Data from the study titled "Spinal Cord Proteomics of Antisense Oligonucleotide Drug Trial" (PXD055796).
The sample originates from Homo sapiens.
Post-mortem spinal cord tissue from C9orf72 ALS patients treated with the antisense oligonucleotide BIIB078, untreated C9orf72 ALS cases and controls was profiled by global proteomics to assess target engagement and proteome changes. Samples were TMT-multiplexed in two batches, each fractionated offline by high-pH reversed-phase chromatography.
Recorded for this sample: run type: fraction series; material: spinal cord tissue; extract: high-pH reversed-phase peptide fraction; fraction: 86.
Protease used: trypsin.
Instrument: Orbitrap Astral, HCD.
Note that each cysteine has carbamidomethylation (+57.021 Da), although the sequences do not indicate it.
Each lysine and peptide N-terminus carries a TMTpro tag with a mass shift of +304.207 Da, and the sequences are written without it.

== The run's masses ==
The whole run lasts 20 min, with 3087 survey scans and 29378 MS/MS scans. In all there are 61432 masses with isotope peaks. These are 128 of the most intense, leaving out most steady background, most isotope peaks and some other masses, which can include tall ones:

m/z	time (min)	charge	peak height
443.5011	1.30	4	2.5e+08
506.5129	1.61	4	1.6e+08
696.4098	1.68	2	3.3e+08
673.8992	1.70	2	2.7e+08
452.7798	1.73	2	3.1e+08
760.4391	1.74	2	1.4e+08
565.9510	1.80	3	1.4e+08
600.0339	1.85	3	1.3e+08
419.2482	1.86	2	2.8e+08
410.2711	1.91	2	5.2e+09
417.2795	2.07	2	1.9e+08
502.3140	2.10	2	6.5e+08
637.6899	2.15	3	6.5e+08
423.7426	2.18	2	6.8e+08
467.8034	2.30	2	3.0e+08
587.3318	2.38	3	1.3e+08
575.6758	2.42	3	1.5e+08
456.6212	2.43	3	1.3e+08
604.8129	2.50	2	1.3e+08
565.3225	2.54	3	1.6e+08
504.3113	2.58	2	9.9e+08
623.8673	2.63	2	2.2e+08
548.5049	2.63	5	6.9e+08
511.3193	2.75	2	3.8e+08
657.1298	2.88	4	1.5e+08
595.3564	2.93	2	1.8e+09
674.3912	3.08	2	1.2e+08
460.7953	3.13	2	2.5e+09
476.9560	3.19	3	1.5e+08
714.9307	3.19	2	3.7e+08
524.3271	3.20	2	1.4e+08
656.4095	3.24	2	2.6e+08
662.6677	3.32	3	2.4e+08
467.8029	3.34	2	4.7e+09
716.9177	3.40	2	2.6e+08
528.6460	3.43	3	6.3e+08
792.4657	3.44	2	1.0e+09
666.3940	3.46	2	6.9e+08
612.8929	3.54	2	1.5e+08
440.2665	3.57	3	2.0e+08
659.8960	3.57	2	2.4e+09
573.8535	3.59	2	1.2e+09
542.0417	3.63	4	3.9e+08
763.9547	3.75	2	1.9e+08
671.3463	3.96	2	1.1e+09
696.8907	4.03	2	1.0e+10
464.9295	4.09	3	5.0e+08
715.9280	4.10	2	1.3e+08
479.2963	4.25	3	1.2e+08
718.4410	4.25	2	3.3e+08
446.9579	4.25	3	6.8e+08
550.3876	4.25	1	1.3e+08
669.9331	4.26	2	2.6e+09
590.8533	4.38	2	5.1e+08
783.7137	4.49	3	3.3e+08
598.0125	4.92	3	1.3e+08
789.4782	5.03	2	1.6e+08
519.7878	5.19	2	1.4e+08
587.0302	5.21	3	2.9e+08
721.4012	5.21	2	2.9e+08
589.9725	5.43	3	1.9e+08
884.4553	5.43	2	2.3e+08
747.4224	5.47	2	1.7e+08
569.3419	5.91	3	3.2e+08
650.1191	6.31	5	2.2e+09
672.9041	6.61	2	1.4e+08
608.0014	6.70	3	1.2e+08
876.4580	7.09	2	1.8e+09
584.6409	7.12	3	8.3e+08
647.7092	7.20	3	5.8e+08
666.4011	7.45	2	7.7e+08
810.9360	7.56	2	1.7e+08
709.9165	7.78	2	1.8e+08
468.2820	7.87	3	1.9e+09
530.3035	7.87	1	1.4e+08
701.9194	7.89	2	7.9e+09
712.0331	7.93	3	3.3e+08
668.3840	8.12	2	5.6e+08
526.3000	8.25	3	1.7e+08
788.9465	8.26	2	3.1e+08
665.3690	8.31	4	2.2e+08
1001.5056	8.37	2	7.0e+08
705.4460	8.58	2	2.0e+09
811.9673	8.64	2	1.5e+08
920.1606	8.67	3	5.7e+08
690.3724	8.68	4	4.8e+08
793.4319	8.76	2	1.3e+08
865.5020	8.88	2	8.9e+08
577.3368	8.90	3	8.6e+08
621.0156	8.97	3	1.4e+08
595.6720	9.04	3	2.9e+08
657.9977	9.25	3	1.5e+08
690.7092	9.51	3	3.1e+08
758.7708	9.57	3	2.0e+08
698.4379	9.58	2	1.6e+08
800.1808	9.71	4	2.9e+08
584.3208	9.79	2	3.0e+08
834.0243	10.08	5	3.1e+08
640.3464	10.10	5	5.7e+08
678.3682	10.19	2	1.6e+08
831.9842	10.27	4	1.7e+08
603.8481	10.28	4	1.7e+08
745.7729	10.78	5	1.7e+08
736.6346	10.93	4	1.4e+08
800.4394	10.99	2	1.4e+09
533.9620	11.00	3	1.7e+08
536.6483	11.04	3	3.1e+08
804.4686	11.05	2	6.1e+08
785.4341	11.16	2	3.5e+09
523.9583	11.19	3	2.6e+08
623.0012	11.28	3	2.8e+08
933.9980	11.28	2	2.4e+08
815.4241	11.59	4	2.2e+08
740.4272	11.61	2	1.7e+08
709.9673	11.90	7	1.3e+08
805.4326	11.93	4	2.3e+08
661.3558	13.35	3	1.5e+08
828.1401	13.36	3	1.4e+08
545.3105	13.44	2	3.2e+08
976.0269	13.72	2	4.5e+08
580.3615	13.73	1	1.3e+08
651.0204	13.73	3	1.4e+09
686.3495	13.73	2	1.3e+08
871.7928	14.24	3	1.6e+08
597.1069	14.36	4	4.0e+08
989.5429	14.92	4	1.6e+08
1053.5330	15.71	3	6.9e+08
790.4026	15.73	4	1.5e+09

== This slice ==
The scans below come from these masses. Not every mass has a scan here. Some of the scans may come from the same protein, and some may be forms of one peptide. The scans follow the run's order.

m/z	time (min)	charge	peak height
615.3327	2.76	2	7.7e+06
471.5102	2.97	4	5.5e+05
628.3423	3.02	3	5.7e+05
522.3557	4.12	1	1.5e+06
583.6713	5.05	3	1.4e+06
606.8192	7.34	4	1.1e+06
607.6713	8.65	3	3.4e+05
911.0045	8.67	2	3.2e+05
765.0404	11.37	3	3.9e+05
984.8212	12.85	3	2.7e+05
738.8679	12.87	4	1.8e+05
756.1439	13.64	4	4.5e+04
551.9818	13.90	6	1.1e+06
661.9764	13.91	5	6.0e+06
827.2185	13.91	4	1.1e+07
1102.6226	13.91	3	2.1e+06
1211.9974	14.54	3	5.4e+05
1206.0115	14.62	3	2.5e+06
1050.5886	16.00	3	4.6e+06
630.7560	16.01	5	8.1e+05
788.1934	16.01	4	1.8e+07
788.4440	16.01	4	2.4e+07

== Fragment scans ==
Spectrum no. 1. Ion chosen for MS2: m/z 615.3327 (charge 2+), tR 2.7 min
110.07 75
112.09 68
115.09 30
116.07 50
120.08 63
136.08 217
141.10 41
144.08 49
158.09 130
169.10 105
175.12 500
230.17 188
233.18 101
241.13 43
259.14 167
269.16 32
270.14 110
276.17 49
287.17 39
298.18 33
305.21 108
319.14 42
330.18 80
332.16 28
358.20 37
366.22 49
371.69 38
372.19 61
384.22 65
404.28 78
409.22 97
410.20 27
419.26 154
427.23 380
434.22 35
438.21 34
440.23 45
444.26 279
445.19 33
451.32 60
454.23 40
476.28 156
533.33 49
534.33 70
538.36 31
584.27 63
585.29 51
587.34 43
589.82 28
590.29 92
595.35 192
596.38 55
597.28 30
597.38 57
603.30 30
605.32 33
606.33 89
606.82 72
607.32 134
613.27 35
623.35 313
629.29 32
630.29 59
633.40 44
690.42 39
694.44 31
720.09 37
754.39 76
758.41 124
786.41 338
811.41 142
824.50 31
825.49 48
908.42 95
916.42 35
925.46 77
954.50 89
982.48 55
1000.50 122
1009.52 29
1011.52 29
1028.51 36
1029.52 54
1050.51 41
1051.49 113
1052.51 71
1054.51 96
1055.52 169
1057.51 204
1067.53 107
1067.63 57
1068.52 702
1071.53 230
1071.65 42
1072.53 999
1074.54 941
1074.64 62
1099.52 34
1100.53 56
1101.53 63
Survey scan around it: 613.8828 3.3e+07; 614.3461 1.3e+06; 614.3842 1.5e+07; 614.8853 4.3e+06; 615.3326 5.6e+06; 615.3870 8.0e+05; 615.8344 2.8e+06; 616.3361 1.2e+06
Proposed peptide: NGFYPATR
Conf.: 99%
Protein: Complement factor H (CFH, P08603)
Fragment ions:
175.12 → y1+
276.17 → y2+
444.26 → y4+
607.32 → y5+
754.39 → y6+
811.41 → y7+
419.26 → b1+
476.28 → b2+
623.35 → b3+
786.41 → b4+
954.50 → b6+
158.09 → y1-NH3+
259.14 → y2-NH3+
330.18 → y3-NH3+
427.23 → y4-NH3+
590.29 → y5-NH3+
595.35 → a3+
758.41 → a4+
606.33 → parent-H2O++
606.82 → parent-NH3++
270.14 → internal PAT
332.16 → internal YPA
112.09 → imm(R-NH3)
120.08 → imm(F)
136.08 → imm(Y)
305.21 → cleaved tag

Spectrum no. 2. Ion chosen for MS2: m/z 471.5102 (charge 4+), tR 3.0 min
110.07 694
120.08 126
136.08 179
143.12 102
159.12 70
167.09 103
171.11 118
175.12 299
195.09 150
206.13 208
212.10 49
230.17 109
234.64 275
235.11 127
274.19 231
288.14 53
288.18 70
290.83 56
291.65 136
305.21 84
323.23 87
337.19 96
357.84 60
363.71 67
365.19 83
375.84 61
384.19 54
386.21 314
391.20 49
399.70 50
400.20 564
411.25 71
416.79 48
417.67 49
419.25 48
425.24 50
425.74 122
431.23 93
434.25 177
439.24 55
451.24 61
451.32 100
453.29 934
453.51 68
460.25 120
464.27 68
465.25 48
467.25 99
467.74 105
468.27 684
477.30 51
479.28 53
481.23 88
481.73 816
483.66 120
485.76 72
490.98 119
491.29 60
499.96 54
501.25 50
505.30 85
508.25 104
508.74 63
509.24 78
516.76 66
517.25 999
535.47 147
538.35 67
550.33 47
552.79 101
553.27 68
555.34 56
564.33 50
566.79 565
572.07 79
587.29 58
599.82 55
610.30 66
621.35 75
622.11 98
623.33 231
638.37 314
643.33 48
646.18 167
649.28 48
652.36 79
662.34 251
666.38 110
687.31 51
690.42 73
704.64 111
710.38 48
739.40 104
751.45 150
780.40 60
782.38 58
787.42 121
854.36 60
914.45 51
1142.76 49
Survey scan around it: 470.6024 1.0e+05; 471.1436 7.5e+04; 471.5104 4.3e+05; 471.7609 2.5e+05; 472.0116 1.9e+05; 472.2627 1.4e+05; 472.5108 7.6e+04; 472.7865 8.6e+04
Proposed peptide: NQDHYAVLGLGHVR
Conf.: 99%
Protein: DnaJ homolog subfamily C member 2 (DNAJC2, Q99543)
Fragment ions:
175.12 → y1+
274.19 → y2+
411.25 → y3+
206.13 → y3++
468.27 → y4+
234.64 → y4++
638.37 → y6+
751.45 → y7+
419.25 → b1+
662.34 → b3+
400.20 → b4++
481.73 → b5++
517.25 → b6++
566.79 → b7++
623.33 → b8++
451.24 → y4-NH3+
564.33 → y5-NH3+
621.35 → y6-NH3+
782.38 → b4-NH3+
391.20 → b4-H2O++
508.25 → b6-H2O++
508.74 → b6-NH3++
643.33 → b9-NH3++
467.25 → parent-NH3++++
143.12 → internal AV-CO
167.09 → internal GH-CO
171.11 → internal AV
195.09 → internal GH
235.11 → internal YA
365.19 → internal GLGH
110.07 → imm(H)
136.08 → imm(Y)
305.21 → cleaved tag
509.24 → b6-NH3++ isotope

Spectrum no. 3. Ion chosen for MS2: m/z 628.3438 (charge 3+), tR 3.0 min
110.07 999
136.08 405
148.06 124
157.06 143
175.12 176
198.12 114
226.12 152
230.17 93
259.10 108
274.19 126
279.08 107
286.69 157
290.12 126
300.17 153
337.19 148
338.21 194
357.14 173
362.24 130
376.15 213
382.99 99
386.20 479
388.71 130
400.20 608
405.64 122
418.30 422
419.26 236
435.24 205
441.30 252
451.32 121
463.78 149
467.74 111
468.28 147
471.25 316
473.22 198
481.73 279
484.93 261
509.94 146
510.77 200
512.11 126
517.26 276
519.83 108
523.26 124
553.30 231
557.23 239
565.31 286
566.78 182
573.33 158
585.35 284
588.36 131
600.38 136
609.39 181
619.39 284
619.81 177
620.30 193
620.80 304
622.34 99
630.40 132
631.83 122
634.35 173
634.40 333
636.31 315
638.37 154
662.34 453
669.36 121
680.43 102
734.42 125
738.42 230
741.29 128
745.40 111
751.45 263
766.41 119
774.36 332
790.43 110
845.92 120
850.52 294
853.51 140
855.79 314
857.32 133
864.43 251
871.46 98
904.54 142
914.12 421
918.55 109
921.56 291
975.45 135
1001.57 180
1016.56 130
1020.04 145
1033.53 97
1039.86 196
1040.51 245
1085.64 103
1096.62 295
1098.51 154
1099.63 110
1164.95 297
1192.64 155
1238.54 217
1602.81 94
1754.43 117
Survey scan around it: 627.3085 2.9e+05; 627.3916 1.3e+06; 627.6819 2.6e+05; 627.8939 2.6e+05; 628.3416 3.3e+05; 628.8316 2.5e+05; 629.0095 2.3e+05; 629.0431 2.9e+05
Same neutral mass as scan 2, in a different charge state and at about the same time. The peaks in common include scan 2's b4++, b5++, b6++, b7++, y1+, y2+, y6+ and y7+.
Proposed peptide: NQDHYAVLGLGHVR
Conf.: 99%
Protein: DnaJ homolog subfamily C member 2 (DNAJC2, Q99543)
Fragment ions:
175.12 → y1+
274.19 → y2+
638.37 → y6+
751.45 → y7+
850.52 → y8+
921.56 → y9+
419.26 → b1+
662.34 → b3+
400.20 → b4++
481.73 → b5++
517.26 → b6++
566.78 → b7++
734.42 → y7-NH3+
904.54 → y9-NH3+
473.22 → b5-NH3++
634.35 → a3+
622.34 → parent-H2O+++
110.07 → imm(H)
136.08 → imm(Y)

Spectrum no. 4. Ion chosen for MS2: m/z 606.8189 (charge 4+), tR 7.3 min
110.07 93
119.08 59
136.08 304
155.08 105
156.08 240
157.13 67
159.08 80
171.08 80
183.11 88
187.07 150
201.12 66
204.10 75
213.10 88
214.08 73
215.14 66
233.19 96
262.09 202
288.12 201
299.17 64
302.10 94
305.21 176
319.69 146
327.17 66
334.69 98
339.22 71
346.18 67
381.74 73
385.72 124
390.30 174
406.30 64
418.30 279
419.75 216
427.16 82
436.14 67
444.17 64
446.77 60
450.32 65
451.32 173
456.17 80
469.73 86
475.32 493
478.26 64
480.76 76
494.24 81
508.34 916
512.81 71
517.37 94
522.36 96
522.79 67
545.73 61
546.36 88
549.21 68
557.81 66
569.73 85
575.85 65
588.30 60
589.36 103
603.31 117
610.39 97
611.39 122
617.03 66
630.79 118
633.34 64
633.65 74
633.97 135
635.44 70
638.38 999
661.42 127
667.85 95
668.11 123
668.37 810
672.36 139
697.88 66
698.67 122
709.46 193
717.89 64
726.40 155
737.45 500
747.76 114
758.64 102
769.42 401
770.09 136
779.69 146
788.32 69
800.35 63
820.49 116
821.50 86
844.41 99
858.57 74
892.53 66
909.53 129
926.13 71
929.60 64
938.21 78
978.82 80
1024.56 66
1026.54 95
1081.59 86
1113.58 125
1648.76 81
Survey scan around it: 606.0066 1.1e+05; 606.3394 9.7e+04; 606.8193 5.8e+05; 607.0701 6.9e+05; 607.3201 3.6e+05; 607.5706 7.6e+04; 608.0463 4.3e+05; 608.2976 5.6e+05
Proposed peptide: LGYVTADGETSGSITCGK
Conf.: 99%
Protein: Complement factor H (CFH, P08603)
Fragment ions:
451.32 → y1+
508.34 → y2+
668.37 → y3+
334.69 → y3++
769.42 → y4+
1026.54 → y7+
1113.58 → y8+
844.41 → y14++
418.30 → b1+
475.32 → b2+
638.38 → b3+
737.45 → b4+
909.53 → b6+
1024.56 → b7+
1081.59 → b8+
820.49 → b5-H2O+
390.30 → a1+
610.39 → a3+
709.46 → a4+
159.08 → internal AD-CO
183.11 → internal VT-H2O
187.07 → internal AD
201.12 → internal VT
262.09 → internal TC
288.12 → internal TAD
302.10 → internal DGE
136.08 → imm(Y)
305.21 → cleaved tag

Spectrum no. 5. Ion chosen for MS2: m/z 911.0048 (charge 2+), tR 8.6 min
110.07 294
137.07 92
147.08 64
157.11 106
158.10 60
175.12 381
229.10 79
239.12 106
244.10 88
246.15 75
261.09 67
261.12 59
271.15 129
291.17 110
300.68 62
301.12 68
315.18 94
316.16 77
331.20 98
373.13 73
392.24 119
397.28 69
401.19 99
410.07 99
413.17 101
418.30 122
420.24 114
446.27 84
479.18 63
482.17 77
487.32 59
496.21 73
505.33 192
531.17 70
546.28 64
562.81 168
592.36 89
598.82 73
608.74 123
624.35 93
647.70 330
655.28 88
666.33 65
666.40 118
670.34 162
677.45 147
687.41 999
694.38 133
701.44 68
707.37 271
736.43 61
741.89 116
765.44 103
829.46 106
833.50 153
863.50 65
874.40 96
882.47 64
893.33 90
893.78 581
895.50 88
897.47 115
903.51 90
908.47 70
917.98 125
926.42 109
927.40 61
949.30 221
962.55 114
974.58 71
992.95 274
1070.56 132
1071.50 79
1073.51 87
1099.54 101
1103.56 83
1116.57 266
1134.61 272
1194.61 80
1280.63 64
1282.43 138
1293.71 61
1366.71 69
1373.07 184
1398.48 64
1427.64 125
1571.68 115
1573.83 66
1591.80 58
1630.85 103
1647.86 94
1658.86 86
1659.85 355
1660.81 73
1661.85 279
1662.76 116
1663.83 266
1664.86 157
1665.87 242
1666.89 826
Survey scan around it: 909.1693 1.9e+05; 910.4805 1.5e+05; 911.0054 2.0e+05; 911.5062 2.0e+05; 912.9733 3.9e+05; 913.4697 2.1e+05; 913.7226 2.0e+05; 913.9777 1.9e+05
Proposed peptide: SLSLQEGDQLLSAR
Conf.: 99%
Protein: Periaxin (PRX, Q9BXM0)
Fragment ions:
175.12 → y1+
246.15 → y2+
446.27 → y4+
687.41 → y6+
1116.57 → y10+
392.24 → b1+
505.33 → b2+
592.36 → b3+
833.50 → b5+
962.55 → b6+
1134.61 → b8+
157.11 → y1-H2O+
315.18 → y3-H2O+
316.16 → y3-NH3+
1099.54 → y10-NH3+
487.32 → b2-H2O+

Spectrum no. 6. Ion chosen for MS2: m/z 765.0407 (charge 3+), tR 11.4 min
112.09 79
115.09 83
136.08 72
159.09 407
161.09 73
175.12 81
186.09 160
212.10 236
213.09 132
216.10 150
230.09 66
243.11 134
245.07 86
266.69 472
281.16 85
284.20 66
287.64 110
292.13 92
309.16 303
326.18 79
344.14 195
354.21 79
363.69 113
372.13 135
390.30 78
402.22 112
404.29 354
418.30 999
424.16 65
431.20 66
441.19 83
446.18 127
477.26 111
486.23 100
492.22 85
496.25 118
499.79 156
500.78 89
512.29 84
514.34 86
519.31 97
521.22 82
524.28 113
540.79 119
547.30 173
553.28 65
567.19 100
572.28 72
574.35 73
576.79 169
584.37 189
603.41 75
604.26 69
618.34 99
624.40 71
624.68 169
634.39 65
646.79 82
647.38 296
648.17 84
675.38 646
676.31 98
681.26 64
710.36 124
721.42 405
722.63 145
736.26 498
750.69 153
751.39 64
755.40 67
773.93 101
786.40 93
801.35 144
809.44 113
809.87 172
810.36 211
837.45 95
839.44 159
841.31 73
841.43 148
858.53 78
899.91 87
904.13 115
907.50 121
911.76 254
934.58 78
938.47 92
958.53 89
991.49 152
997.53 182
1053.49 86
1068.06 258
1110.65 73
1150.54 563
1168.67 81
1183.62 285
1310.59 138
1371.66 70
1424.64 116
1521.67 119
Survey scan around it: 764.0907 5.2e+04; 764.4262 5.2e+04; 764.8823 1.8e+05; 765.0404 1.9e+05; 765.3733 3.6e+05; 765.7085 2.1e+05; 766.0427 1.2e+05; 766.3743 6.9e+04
Proposed peptide: LPCPPNCPDEVYQLMR
Conf.: 99%
Protein: Tyrosine-protein kinase JAK1 (JAK1, P23458)
Fragment ions:
175.12 → y1+
547.30 → y4+
710.36 → y5+
809.44 → y6+
938.47 → y7+
1053.49 → y8+
1150.54 → y9+
1310.59 → y10+
1424.64 → y11+
1521.67 → y12+
809.87 → y13++
418.30 → b1+
675.38 → b3+
402.22 → y3-NH3+
646.79 → y10-H2O++
801.35 → y13-NH3++
390.30 → a1+
647.38 → a3+
309.16 → internal PPN
344.14 → internal DEV
372.13 → internal PNC
604.26 → internal PDEVY
681.26 → internal PPNCPD
136.08 → imm(Y)
810.36 → y13++ isotope

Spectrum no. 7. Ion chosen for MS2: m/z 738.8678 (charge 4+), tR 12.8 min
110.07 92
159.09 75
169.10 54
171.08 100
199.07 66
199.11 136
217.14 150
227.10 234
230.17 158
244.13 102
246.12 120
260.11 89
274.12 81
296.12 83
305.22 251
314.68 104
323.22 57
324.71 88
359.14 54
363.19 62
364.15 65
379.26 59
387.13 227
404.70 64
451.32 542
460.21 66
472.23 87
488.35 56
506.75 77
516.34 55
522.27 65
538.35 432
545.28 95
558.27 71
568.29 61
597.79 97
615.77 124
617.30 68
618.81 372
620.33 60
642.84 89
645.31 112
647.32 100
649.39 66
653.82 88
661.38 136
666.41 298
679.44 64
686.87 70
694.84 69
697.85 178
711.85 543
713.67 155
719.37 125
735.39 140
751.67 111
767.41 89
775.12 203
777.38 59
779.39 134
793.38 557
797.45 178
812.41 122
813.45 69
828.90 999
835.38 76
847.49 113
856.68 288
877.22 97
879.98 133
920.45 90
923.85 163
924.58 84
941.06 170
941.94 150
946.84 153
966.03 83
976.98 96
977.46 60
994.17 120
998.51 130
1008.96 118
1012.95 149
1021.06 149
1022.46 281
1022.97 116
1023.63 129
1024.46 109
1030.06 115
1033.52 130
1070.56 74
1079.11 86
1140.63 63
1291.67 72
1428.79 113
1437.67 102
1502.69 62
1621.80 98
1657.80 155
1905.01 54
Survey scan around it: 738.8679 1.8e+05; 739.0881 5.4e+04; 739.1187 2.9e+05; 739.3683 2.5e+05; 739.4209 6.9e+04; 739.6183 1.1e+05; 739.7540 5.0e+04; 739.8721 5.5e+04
Proposed peptide: DDRDSPVFWYAPECLMQSK
Conf.: 99%
Protein: Tyrosine-protein kinase JAK1 (JAK1, P23458)
Fragment ions:
451.32 → y1+
538.35 → y2+
666.41 → y3+
797.45 → y4+
1070.56 → y6+
545.28 → b7++
618.81 → b8++
711.85 → b9++
793.38 → b10++
828.90 → b11++
941.94 → b13++
649.39 → y3-NH3+
1012.95 → b14-H2O++
387.13 → internal PEC
159.09 → imm(W)
305.22 → cleaved tag

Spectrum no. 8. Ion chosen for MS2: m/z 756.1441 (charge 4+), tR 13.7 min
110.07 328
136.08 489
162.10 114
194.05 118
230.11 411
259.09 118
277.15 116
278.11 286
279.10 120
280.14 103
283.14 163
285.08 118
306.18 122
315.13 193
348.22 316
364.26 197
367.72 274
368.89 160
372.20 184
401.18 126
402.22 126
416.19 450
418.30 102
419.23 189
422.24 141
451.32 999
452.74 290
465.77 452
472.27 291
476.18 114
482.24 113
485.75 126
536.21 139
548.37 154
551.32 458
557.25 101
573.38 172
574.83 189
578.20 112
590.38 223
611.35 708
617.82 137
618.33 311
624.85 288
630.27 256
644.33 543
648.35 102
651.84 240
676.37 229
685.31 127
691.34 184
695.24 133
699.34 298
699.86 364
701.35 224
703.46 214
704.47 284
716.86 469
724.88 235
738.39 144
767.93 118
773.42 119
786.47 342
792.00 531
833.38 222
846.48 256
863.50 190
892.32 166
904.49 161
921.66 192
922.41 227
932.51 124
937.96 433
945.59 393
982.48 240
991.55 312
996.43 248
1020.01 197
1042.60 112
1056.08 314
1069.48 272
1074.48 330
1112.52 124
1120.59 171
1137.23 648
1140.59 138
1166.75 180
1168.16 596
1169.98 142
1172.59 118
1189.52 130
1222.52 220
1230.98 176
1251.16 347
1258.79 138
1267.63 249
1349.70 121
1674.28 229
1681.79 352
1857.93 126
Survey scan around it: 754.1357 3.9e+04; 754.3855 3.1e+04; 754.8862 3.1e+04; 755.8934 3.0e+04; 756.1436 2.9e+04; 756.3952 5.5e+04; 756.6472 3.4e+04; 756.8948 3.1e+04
Proposed peptide: VSVLCQENYLIQEGEEITCK with an M+1 precursor
Conf.: 90%
Protein: Complement factor H (CFH, P08603)
Fragment ions:
451.32 → y1+
611.35 → y2+
306.18 → y2++
1140.59 → y7+
699.34 → y9++
590.38 → b3+
703.46 → b4+
863.50 → b5+
991.55 → b6+
1120.59 → b7+
136.08 → imm(Y)

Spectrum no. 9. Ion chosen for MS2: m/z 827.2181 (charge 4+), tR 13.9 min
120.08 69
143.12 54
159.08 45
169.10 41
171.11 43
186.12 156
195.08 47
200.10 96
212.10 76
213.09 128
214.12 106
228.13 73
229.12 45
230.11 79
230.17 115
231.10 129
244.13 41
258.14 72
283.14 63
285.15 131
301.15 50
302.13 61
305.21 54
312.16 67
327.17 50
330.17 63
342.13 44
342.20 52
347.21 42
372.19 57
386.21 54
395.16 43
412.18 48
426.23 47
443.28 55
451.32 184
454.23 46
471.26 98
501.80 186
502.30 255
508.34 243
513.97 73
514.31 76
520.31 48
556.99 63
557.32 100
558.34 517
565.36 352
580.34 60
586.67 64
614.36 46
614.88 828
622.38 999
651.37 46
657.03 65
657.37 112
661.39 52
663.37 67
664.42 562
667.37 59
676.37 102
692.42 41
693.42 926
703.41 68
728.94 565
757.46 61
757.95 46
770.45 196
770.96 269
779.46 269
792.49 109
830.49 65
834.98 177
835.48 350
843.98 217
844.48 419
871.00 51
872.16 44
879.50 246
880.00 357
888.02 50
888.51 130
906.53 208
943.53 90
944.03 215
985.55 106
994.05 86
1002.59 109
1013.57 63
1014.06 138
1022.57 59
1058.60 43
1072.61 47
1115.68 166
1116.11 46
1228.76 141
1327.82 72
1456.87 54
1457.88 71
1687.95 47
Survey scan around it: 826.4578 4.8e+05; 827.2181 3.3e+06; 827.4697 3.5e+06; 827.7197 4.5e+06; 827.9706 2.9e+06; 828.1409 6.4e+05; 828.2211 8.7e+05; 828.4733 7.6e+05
Proposed peptide: RAELVEIIVETEAQTGVSGINVAGGGK
Conf.: 99%
Protein: Periaxin (PRX, Q9BXM0)
Fragment ions:
451.32 → y1+
508.34 → y2+
565.36 → y3+
622.38 → y4+
693.42 → y5+
347.21 → y5++
792.49 → y6+
906.53 → y7+
661.39 → b3+
1002.59 → b6+
501.80 → b6++
1115.68 → b7+
558.34 → b7++
1228.76 → b8+
614.88 → b8++
1327.82 → b9+
664.42 → b9++
1456.87 → b10+
728.94 → b10++
779.46 → b11++
843.98 → b12++
879.50 → b13++
943.53 → b14++
994.05 → b15++
1022.57 → b16++
770.45 → b11-H2O++
834.98 → b12-H2O++
1014.06 → b16-NH3++
143.12 → internal GI-CO
159.08 → internal TG
171.11 → internal GI
186.12 → internal NV-CO
200.10 → internal AQ
212.10 → internal QT-H2O
213.09 → internal ET-H2O
214.12 → internal NV
228.13 → internal IN
229.12 → internal VE
230.11 → internal QT
231.10 → internal ET
244.13 → internal GVS
258.14 → internal TGV
283.14 → internal AQT-H2O
285.15 → internal GIN
301.15 → internal AQT
302.13 → internal TEA
312.16 → internal VET-H2O
330.17 → internal VET
342.20 → internal ELV
372.19 → internal SGIN
305.21 → cleaved tag
770.96 → b11-H2O++ isotope
835.48 → b12-H2O++ isotope
844.48 → b12++ isotope
880.00 → b13++ isotope
1457.88 → b10+ isotope

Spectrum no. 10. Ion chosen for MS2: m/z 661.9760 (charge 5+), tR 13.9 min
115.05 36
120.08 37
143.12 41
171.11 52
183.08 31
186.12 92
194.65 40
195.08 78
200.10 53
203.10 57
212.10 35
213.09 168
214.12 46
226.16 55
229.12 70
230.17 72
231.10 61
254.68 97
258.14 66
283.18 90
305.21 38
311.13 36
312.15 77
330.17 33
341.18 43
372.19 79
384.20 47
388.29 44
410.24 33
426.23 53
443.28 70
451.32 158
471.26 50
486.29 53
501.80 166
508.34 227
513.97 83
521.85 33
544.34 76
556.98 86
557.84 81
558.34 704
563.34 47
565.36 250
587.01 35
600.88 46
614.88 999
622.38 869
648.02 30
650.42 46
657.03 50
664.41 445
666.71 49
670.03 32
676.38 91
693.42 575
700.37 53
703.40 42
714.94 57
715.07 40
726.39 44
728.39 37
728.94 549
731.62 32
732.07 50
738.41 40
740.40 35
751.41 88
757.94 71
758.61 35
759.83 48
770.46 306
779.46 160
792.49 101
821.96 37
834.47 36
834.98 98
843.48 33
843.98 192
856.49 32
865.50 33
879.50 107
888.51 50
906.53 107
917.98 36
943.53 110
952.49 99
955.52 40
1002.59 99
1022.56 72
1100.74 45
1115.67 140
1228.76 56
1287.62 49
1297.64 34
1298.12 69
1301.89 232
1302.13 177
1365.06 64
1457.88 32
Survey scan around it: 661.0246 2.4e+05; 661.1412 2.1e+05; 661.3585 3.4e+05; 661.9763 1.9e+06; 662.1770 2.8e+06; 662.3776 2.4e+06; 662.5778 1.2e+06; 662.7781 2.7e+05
Same neutral mass as scan 9, in a different charge state and at about the same time. The peaks in common include that scan's b16++, y1+, y2+, y3+, y4+, y5+, y6+ and y7+.
Proposed peptide: RAELVEIIVETEAQTGVSGINVAGGGK
Conf.: 99%
Protein: Periaxin (PRX, Q9BXM0)
Fragment ions:
451.32 → y1+
226.16 → y1++
508.34 → y2+
254.68 → y2++
565.36 → y3+
283.18 → y3++
622.38 → y4+
693.42 → y5+
792.49 → y6+
906.53 → y7+
1002.59 → b6+
501.80 → b6++
1115.67 → b7+
558.34 → b7++
1228.76 → b8+
614.88 → b8++
664.41 → b9++
728.94 → b10++
779.46 → b11++
843.98 → b12++
879.50 → b13++
943.53 → b14++
1022.56 → b16++
770.46 → b11-H2O++
834.98 → b12-H2O++
115.05 → internal GG
143.12 → internal GI-CO
171.11 → internal GI
186.12 → internal NV-CO
200.10 → internal AQ
203.10 → internal ET-CO
213.09 → internal ET-H2O
214.12 → internal NV
229.12 → internal VE
231.10 → internal ET
258.14 → internal TGV
312.15 → internal VET-H2O
330.17 → internal VET
372.19 → internal SGIN
305.21 → cleaved tag

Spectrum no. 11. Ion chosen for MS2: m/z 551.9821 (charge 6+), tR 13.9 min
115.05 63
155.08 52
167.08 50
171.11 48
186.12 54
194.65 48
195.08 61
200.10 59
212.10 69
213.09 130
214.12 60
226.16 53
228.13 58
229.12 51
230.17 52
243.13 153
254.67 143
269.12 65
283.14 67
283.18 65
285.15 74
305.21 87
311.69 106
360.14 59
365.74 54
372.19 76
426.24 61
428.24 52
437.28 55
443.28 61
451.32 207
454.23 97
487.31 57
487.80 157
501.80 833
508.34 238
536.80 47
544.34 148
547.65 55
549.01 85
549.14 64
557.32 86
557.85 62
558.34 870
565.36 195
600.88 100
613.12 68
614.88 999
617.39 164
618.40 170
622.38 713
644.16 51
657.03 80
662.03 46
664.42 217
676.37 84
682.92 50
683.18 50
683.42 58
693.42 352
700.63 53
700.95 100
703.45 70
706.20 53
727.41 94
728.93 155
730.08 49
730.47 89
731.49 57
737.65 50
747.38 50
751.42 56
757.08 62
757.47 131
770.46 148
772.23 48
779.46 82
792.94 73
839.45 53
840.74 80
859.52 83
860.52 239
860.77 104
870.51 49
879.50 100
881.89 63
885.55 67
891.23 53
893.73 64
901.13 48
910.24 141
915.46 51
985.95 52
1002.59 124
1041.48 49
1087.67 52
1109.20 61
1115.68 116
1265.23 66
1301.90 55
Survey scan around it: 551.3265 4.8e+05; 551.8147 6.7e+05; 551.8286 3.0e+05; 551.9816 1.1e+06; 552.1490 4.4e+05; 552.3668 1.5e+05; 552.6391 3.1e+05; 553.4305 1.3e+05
Proposed peptide: RAELVEIIVETEAQTGVSGINVAGGGK with an M+1 precursor
Conf.: 99%
Protein: Periaxin (PRX, Q9BXM0)
Fragment ions:
451.32 → y1+
226.16 → y1++
508.34 → y2+
254.67 → y2++
565.36 → y3+
283.18 → y3++
622.38 → y4+
311.69 → y4++
693.42 → y5+
437.28 → b5++
1002.59 → b6+
501.80 → b6++
1115.68 → b7+
558.34 → b7++
614.88 → b8++
664.42 → b9++
728.93 → b10++
779.46 → b11++
879.50 → b13++
770.46 → b11-H2O++
870.51 → b13-H2O++
1087.67 → a7+
115.05 → internal GG
171.11 → internal GI
186.12 → internal NV-CO
200.10 → internal AQ
214.12 → internal NV
228.13 → internal IN
229.12 → internal VE
243.13 → internal EL
285.15 → internal GIN
360.14 → internal ETE
372.19 → internal SGIN
305.21 → cleaved tag

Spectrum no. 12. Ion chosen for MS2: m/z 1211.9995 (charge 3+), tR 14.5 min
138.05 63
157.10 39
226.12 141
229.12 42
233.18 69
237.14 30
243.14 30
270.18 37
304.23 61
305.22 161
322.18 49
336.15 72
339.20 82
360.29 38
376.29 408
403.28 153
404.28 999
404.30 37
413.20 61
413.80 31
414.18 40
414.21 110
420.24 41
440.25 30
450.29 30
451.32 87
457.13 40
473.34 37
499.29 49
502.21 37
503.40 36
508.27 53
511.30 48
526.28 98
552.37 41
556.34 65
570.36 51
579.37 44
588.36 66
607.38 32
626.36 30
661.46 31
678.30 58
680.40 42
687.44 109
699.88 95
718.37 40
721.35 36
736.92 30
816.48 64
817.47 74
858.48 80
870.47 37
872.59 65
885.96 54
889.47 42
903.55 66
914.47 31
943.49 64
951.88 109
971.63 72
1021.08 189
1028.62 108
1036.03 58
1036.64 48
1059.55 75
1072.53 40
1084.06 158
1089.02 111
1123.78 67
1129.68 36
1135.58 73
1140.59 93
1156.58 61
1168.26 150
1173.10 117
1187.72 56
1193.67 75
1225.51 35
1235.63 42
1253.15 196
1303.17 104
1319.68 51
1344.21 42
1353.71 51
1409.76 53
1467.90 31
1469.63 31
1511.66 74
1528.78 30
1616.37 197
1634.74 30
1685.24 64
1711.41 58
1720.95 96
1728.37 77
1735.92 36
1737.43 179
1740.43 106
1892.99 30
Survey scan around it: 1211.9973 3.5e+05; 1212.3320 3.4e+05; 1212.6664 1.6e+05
Proposed peptide: VPSVEIVTPQ(+0.98)LPAVEIEEGRLEM(+15.99)IETK with an M+2 precursor
Conf.: 35%
Competing matches: VPSVEIVTPQLPAVEIEEGRLEM(+15.99)IETK with an M+3 precursor (prob. 25%)
Protein: Periaxin (PRX, Q9BXM0), if the peptide is right
Fragment ions for the leading candidate:
451.32 → y1+
552.37 → y2+
404.28 → b1+
588.36 → b3+
687.44 → b4+
816.48 → b5+
1028.62 → b7+
1129.68 → b8+
570.36 → b3-H2O+
376.29 → a1+
473.34 → a2+
413.20 → internal PSVE
508.27 → internal PQ(+0.98)LPA
526.28 → internal PSVEI
305.22 → cleaved tag

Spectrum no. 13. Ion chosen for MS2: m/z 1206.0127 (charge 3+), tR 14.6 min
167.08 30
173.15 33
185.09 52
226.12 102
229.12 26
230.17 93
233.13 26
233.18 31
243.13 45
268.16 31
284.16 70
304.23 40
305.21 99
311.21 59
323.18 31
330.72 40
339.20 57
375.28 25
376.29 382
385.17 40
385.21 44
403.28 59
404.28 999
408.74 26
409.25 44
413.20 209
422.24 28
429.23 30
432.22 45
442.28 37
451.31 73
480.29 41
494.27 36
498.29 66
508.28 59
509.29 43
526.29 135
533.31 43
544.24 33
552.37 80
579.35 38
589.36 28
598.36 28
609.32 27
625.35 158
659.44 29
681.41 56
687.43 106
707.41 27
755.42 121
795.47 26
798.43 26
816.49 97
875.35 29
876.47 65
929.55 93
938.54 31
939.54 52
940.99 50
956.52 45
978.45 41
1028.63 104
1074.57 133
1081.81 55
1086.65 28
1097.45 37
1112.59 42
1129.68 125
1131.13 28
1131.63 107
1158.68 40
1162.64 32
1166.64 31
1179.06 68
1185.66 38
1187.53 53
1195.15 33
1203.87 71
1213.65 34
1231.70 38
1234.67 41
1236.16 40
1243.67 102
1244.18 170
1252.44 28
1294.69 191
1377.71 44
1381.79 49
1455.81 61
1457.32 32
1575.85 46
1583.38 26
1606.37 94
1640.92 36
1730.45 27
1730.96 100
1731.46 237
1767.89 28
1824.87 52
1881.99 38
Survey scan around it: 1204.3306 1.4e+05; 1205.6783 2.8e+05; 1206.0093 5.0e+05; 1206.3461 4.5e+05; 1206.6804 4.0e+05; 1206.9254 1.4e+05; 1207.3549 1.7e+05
Proposed peptide: VPSVEIVTPQLPAVEIEEGRLEMIETK with an M+1 precursor
Conf.: 99%
Protein: Periaxin (PRX, Q9BXM0)
Fragment ions:
451.31 → y1+
552.37 → y2+
681.41 → y3+
755.42 → y10++
876.47 → y12++
940.99 → y13++
1074.57 → y16++
1131.13 → y17++
1195.15 → y18++
1243.67 → y19++
1606.37 → y26++
404.28 → b1+
687.43 → b4+
816.49 → b5+
929.55 → b6+
1028.63 → b7+
1129.68 → b8+
1234.67 → y19-H2O++
1455.81 → y23-H2O++
376.29 → a1+
659.44 → a4+
268.16 → internal PAV
284.16 → internal PSV
339.20 → internal PQL
413.20 → internal PSVE
429.23 → internal SVEI
526.29 → internal PSVEI
625.35 → internal PSVEIV
305.21 → cleaved tag
1131.63 → y17++ isotope
1244.18 → y19++ isotope

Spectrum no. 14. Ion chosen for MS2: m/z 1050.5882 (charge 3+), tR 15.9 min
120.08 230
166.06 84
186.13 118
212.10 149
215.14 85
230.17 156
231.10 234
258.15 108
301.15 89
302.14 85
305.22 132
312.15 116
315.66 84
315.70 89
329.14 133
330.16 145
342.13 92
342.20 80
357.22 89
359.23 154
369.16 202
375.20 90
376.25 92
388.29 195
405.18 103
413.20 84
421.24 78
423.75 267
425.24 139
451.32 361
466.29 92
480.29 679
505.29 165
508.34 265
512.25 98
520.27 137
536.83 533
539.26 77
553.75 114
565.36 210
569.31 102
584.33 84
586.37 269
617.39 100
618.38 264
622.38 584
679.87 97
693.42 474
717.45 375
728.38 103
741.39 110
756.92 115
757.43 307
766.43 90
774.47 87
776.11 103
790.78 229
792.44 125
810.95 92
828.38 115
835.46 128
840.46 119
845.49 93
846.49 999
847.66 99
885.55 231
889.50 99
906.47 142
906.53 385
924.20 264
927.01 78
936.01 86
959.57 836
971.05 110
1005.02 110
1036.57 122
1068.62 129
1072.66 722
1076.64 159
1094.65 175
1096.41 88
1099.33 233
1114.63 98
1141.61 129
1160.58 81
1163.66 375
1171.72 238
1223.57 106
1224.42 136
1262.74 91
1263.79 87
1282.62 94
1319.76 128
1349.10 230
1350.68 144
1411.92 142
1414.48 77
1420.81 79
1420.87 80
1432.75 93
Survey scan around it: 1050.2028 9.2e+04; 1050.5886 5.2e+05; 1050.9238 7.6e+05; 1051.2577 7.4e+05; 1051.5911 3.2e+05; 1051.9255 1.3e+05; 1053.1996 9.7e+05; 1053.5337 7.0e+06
Relative to scan 9, this peptide measures about 156.10 Da lighter. The peaks in common include scan 9's y1+, y2+, y3+, y4+, y5+ and y7+. Moved by the same mass: scan 9's b3+ to 505.29 (b2+ here), b6+ to 846.49 (b5+ here), b7+ to 959.57 (b6+ here), b8+ to 1072.66 (b7+ here), b9+ to 1171.72 (b8+ here).
Proposed peptide: AELVEIIVETEAQTGVSGINVAGGGK
Conf.: 99%
Protein: Periaxin (PRX, Q9BXM0)
Fragment ions:
451.32 → y1+
508.34 → y2+
565.36 → y3+
622.38 → y4+
693.42 → y5+
906.53 → y7+
1076.64 → y9+
1163.66 → y10+
1262.74 → y11+
1319.76 → y12+
1420.81 → y13+
376.25 → b1+
505.29 → b2+
618.38 → b3+
717.45 → b4+
846.49 → b5+
959.57 → b6+
1072.66 → b7+
1171.72 → b8+
889.50 → y7-NH3+
766.43 → y14-NH3++
258.15 → internal TGV
301.15 → internal AQT
302.14 → internal TEA
312.15 → internal VET-H2O
329.14 → internal EAQ
330.16 → internal VET
342.20 → internal ELV
305.22 → cleaved tag

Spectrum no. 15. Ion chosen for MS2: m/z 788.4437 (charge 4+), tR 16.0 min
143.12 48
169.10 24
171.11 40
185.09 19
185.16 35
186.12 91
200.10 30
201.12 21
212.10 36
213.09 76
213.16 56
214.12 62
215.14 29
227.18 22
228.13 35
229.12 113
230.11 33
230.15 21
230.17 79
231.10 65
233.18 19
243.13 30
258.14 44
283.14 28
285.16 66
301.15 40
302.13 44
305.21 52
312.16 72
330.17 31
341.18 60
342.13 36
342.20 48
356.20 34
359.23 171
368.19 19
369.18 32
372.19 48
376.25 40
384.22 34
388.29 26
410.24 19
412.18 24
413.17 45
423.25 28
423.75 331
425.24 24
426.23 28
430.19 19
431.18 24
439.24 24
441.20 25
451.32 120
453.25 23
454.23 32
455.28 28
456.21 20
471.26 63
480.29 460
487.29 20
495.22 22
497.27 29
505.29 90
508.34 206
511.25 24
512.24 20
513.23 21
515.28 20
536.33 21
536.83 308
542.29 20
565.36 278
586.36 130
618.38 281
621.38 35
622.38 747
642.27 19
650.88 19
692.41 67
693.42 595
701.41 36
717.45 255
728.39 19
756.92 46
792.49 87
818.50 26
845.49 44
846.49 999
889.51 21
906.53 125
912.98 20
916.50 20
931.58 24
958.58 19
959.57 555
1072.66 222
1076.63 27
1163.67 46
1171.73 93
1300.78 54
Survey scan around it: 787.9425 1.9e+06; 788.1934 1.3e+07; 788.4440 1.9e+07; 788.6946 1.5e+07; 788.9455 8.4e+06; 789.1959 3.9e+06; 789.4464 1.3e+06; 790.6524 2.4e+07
Proposed peptide: AELVEIIVETEAQTGVSGINVAGGGK with an M+1 precursor
Conf.: 99%
Protein: Periaxin (PRX, Q9BXM0)
Fragment ions:
451.32 → y1+
508.34 → y2+
565.36 → y3+
622.38 → y4+
693.42 → y5+
792.49 → y6+
906.53 → y7+
1076.63 → y9+
1163.67 → y10+
376.25 → b1+
505.29 → b2+
618.38 → b3+
717.45 → b4+
846.49 → b5+
959.57 → b6+
1072.66 → b7+
1171.73 → b8+
1300.78 → b9+
889.51 → y7-NH3+
916.50 → y17-H2O++
487.29 → b2-H2O+
818.50 → a5+
931.58 → a6+
143.12 → internal GI-CO
171.11 → internal GI
185.16 → internal LV-CO
186.12 → internal NV-CO
200.10 → internal AQ
201.12 → internal VE-CO
212.10 → internal QT-H2O
213.09 → internal ET-H2O
213.16 → internal LV
214.12 → internal NV
215.14 → internal EL-CO
227.18 → internal II
228.13 → internal IN
229.12 → internal VE
230.11 → internal QT
231.10 → internal ET
243.13 → internal EL
258.14 → internal TGV
283.14 → internal AQT-H2O
285.16 → internal GIN
301.15 → internal AQT
302.13 → internal TEA
312.16 → internal VET-H2O
330.17 → internal VET
342.20 → internal ELV
372.19 → internal SGIN
430.19 → internal TEAQ
431.18 → internal ETEA
455.28 → internal LVEI
305.21 → cleaved tag

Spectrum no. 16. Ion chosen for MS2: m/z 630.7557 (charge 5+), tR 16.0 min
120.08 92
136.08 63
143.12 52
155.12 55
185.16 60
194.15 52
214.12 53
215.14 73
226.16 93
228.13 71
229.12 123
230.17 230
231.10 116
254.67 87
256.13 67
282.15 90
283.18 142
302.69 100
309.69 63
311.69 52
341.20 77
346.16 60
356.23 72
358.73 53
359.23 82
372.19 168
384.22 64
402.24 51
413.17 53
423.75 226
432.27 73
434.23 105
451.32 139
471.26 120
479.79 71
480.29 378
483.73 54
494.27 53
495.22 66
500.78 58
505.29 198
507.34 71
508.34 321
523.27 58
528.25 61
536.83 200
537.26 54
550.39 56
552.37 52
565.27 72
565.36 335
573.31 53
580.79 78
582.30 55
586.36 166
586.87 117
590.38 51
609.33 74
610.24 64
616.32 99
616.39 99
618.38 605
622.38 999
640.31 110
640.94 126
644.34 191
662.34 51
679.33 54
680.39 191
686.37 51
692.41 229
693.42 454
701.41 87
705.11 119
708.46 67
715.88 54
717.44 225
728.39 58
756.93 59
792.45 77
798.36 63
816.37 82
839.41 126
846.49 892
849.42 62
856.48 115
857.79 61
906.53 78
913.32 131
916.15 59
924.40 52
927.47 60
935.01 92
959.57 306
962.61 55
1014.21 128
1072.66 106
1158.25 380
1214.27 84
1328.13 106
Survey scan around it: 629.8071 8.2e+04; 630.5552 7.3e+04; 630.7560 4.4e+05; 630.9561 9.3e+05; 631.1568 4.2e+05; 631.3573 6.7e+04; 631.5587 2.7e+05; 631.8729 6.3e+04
Same neutral mass as scan 14, in a different charge state and at about the same time. Shared peaks include scan 14's b6+, b7+, y1+, y2+, y3+, y4+, y5+ and y7+.
Proposed peptide: AELVEIIVETEAQTGVSGINVAGGGK
Conf.: 90%
Protein: Periaxin (PRX, Q9BXM0)
Fragment ions:
451.32 → y1+
226.16 → y1++
508.34 → y2+
254.67 → y2++
565.36 → y3+
283.18 → y3++
622.38 → y4+
311.69 → y4++
693.42 → y5+
906.53 → y7+
505.29 → b2+
618.38 → b3+
717.44 → b4+
846.49 → b5+
959.57 → b6+
1072.66 → b7+
590.38 → a3+
228.13 → internal VAG
372.19 → internal SGIN
384.22 → internal GINV

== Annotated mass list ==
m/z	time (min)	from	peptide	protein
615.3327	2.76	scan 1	NGFYPATR	CFH
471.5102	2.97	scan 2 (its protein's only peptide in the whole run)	NQDHYAVLGLGHVR	DNAJC2 (rests on one peptide)
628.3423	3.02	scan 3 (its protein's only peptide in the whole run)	NQDHYAVLGLGHVR	DNAJC2 (rests on one peptide)
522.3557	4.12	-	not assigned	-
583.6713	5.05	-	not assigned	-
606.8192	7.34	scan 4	LGYVTADGETSGSITCGK	CFH
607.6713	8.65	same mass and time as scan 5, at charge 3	SLSLQEGDQLLSAR	PRX
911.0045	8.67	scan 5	SLSLQEGDQLLSAR	PRX
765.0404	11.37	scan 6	LPCPPNCPDEVYQLMR	JAK1
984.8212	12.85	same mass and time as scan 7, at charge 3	DDRDSPVFWYAPECLMQSK	JAK1
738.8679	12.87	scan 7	DDRDSPVFWYAPECLMQSK	JAK1
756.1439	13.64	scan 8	VSVLCQENYLIQEGEEITCK with an M+1 precursor	CFH
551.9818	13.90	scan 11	RAELVEIIVETEAQTGVSGINVAGGGK with an M+1 precursor	PRX
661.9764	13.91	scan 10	RAELVEIIVETEAQTGVSGINVAGGGK	PRX
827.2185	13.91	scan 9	RAELVEIIVETEAQTGVSGINVAGGGK	PRX
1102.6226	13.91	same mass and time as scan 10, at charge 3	RAELVEIIVETEAQTGVSGINVAGGGK	PRX
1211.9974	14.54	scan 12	VPSVEIVTPQ(+0.98)LPAVEIEEGRLEM(+15.99)IETK with an M+2 precursor (only a guess)	PRX, if the peptide is right
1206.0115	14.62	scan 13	VPSVEIVTPQLPAVEIEEGRLEMIETK with an M+1 precursor	PRX
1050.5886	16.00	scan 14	AELVEIIVETEAQTGVSGINVAGGGK	PRX
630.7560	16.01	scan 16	AELVEIIVETEAQTGVSGINVAGGGK	PRX
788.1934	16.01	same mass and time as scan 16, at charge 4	AELVEIIVETEAQTGVSGINVAGGGK	PRX
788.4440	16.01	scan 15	AELVEIIVETEAQTGVSGINVAGGGK with an M+1 precursor	PRX

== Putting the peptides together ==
- Scans 1, 4 and 8: 3 peptides of Complement factor H (CFH, P08603). These scans cover residues 296-303, 479-496 and 835-854 of its 1231 residues.
- Scans 5, 9, 10, 11, 13, 14, 15 and 16: 4 peptides of Periaxin (PRX, Q9BXM0). These scans cover residues 13-39, 56-69 and 898-924 of its 1461 residues. Scan 12 may belong here too.
- Scans 6 and 7: 2 peptides of Tyrosine-protein kinase JAK1 (JAK1, P23458). These scans cover residues 1039-1057 and 1114-1129 of its 1154 residues.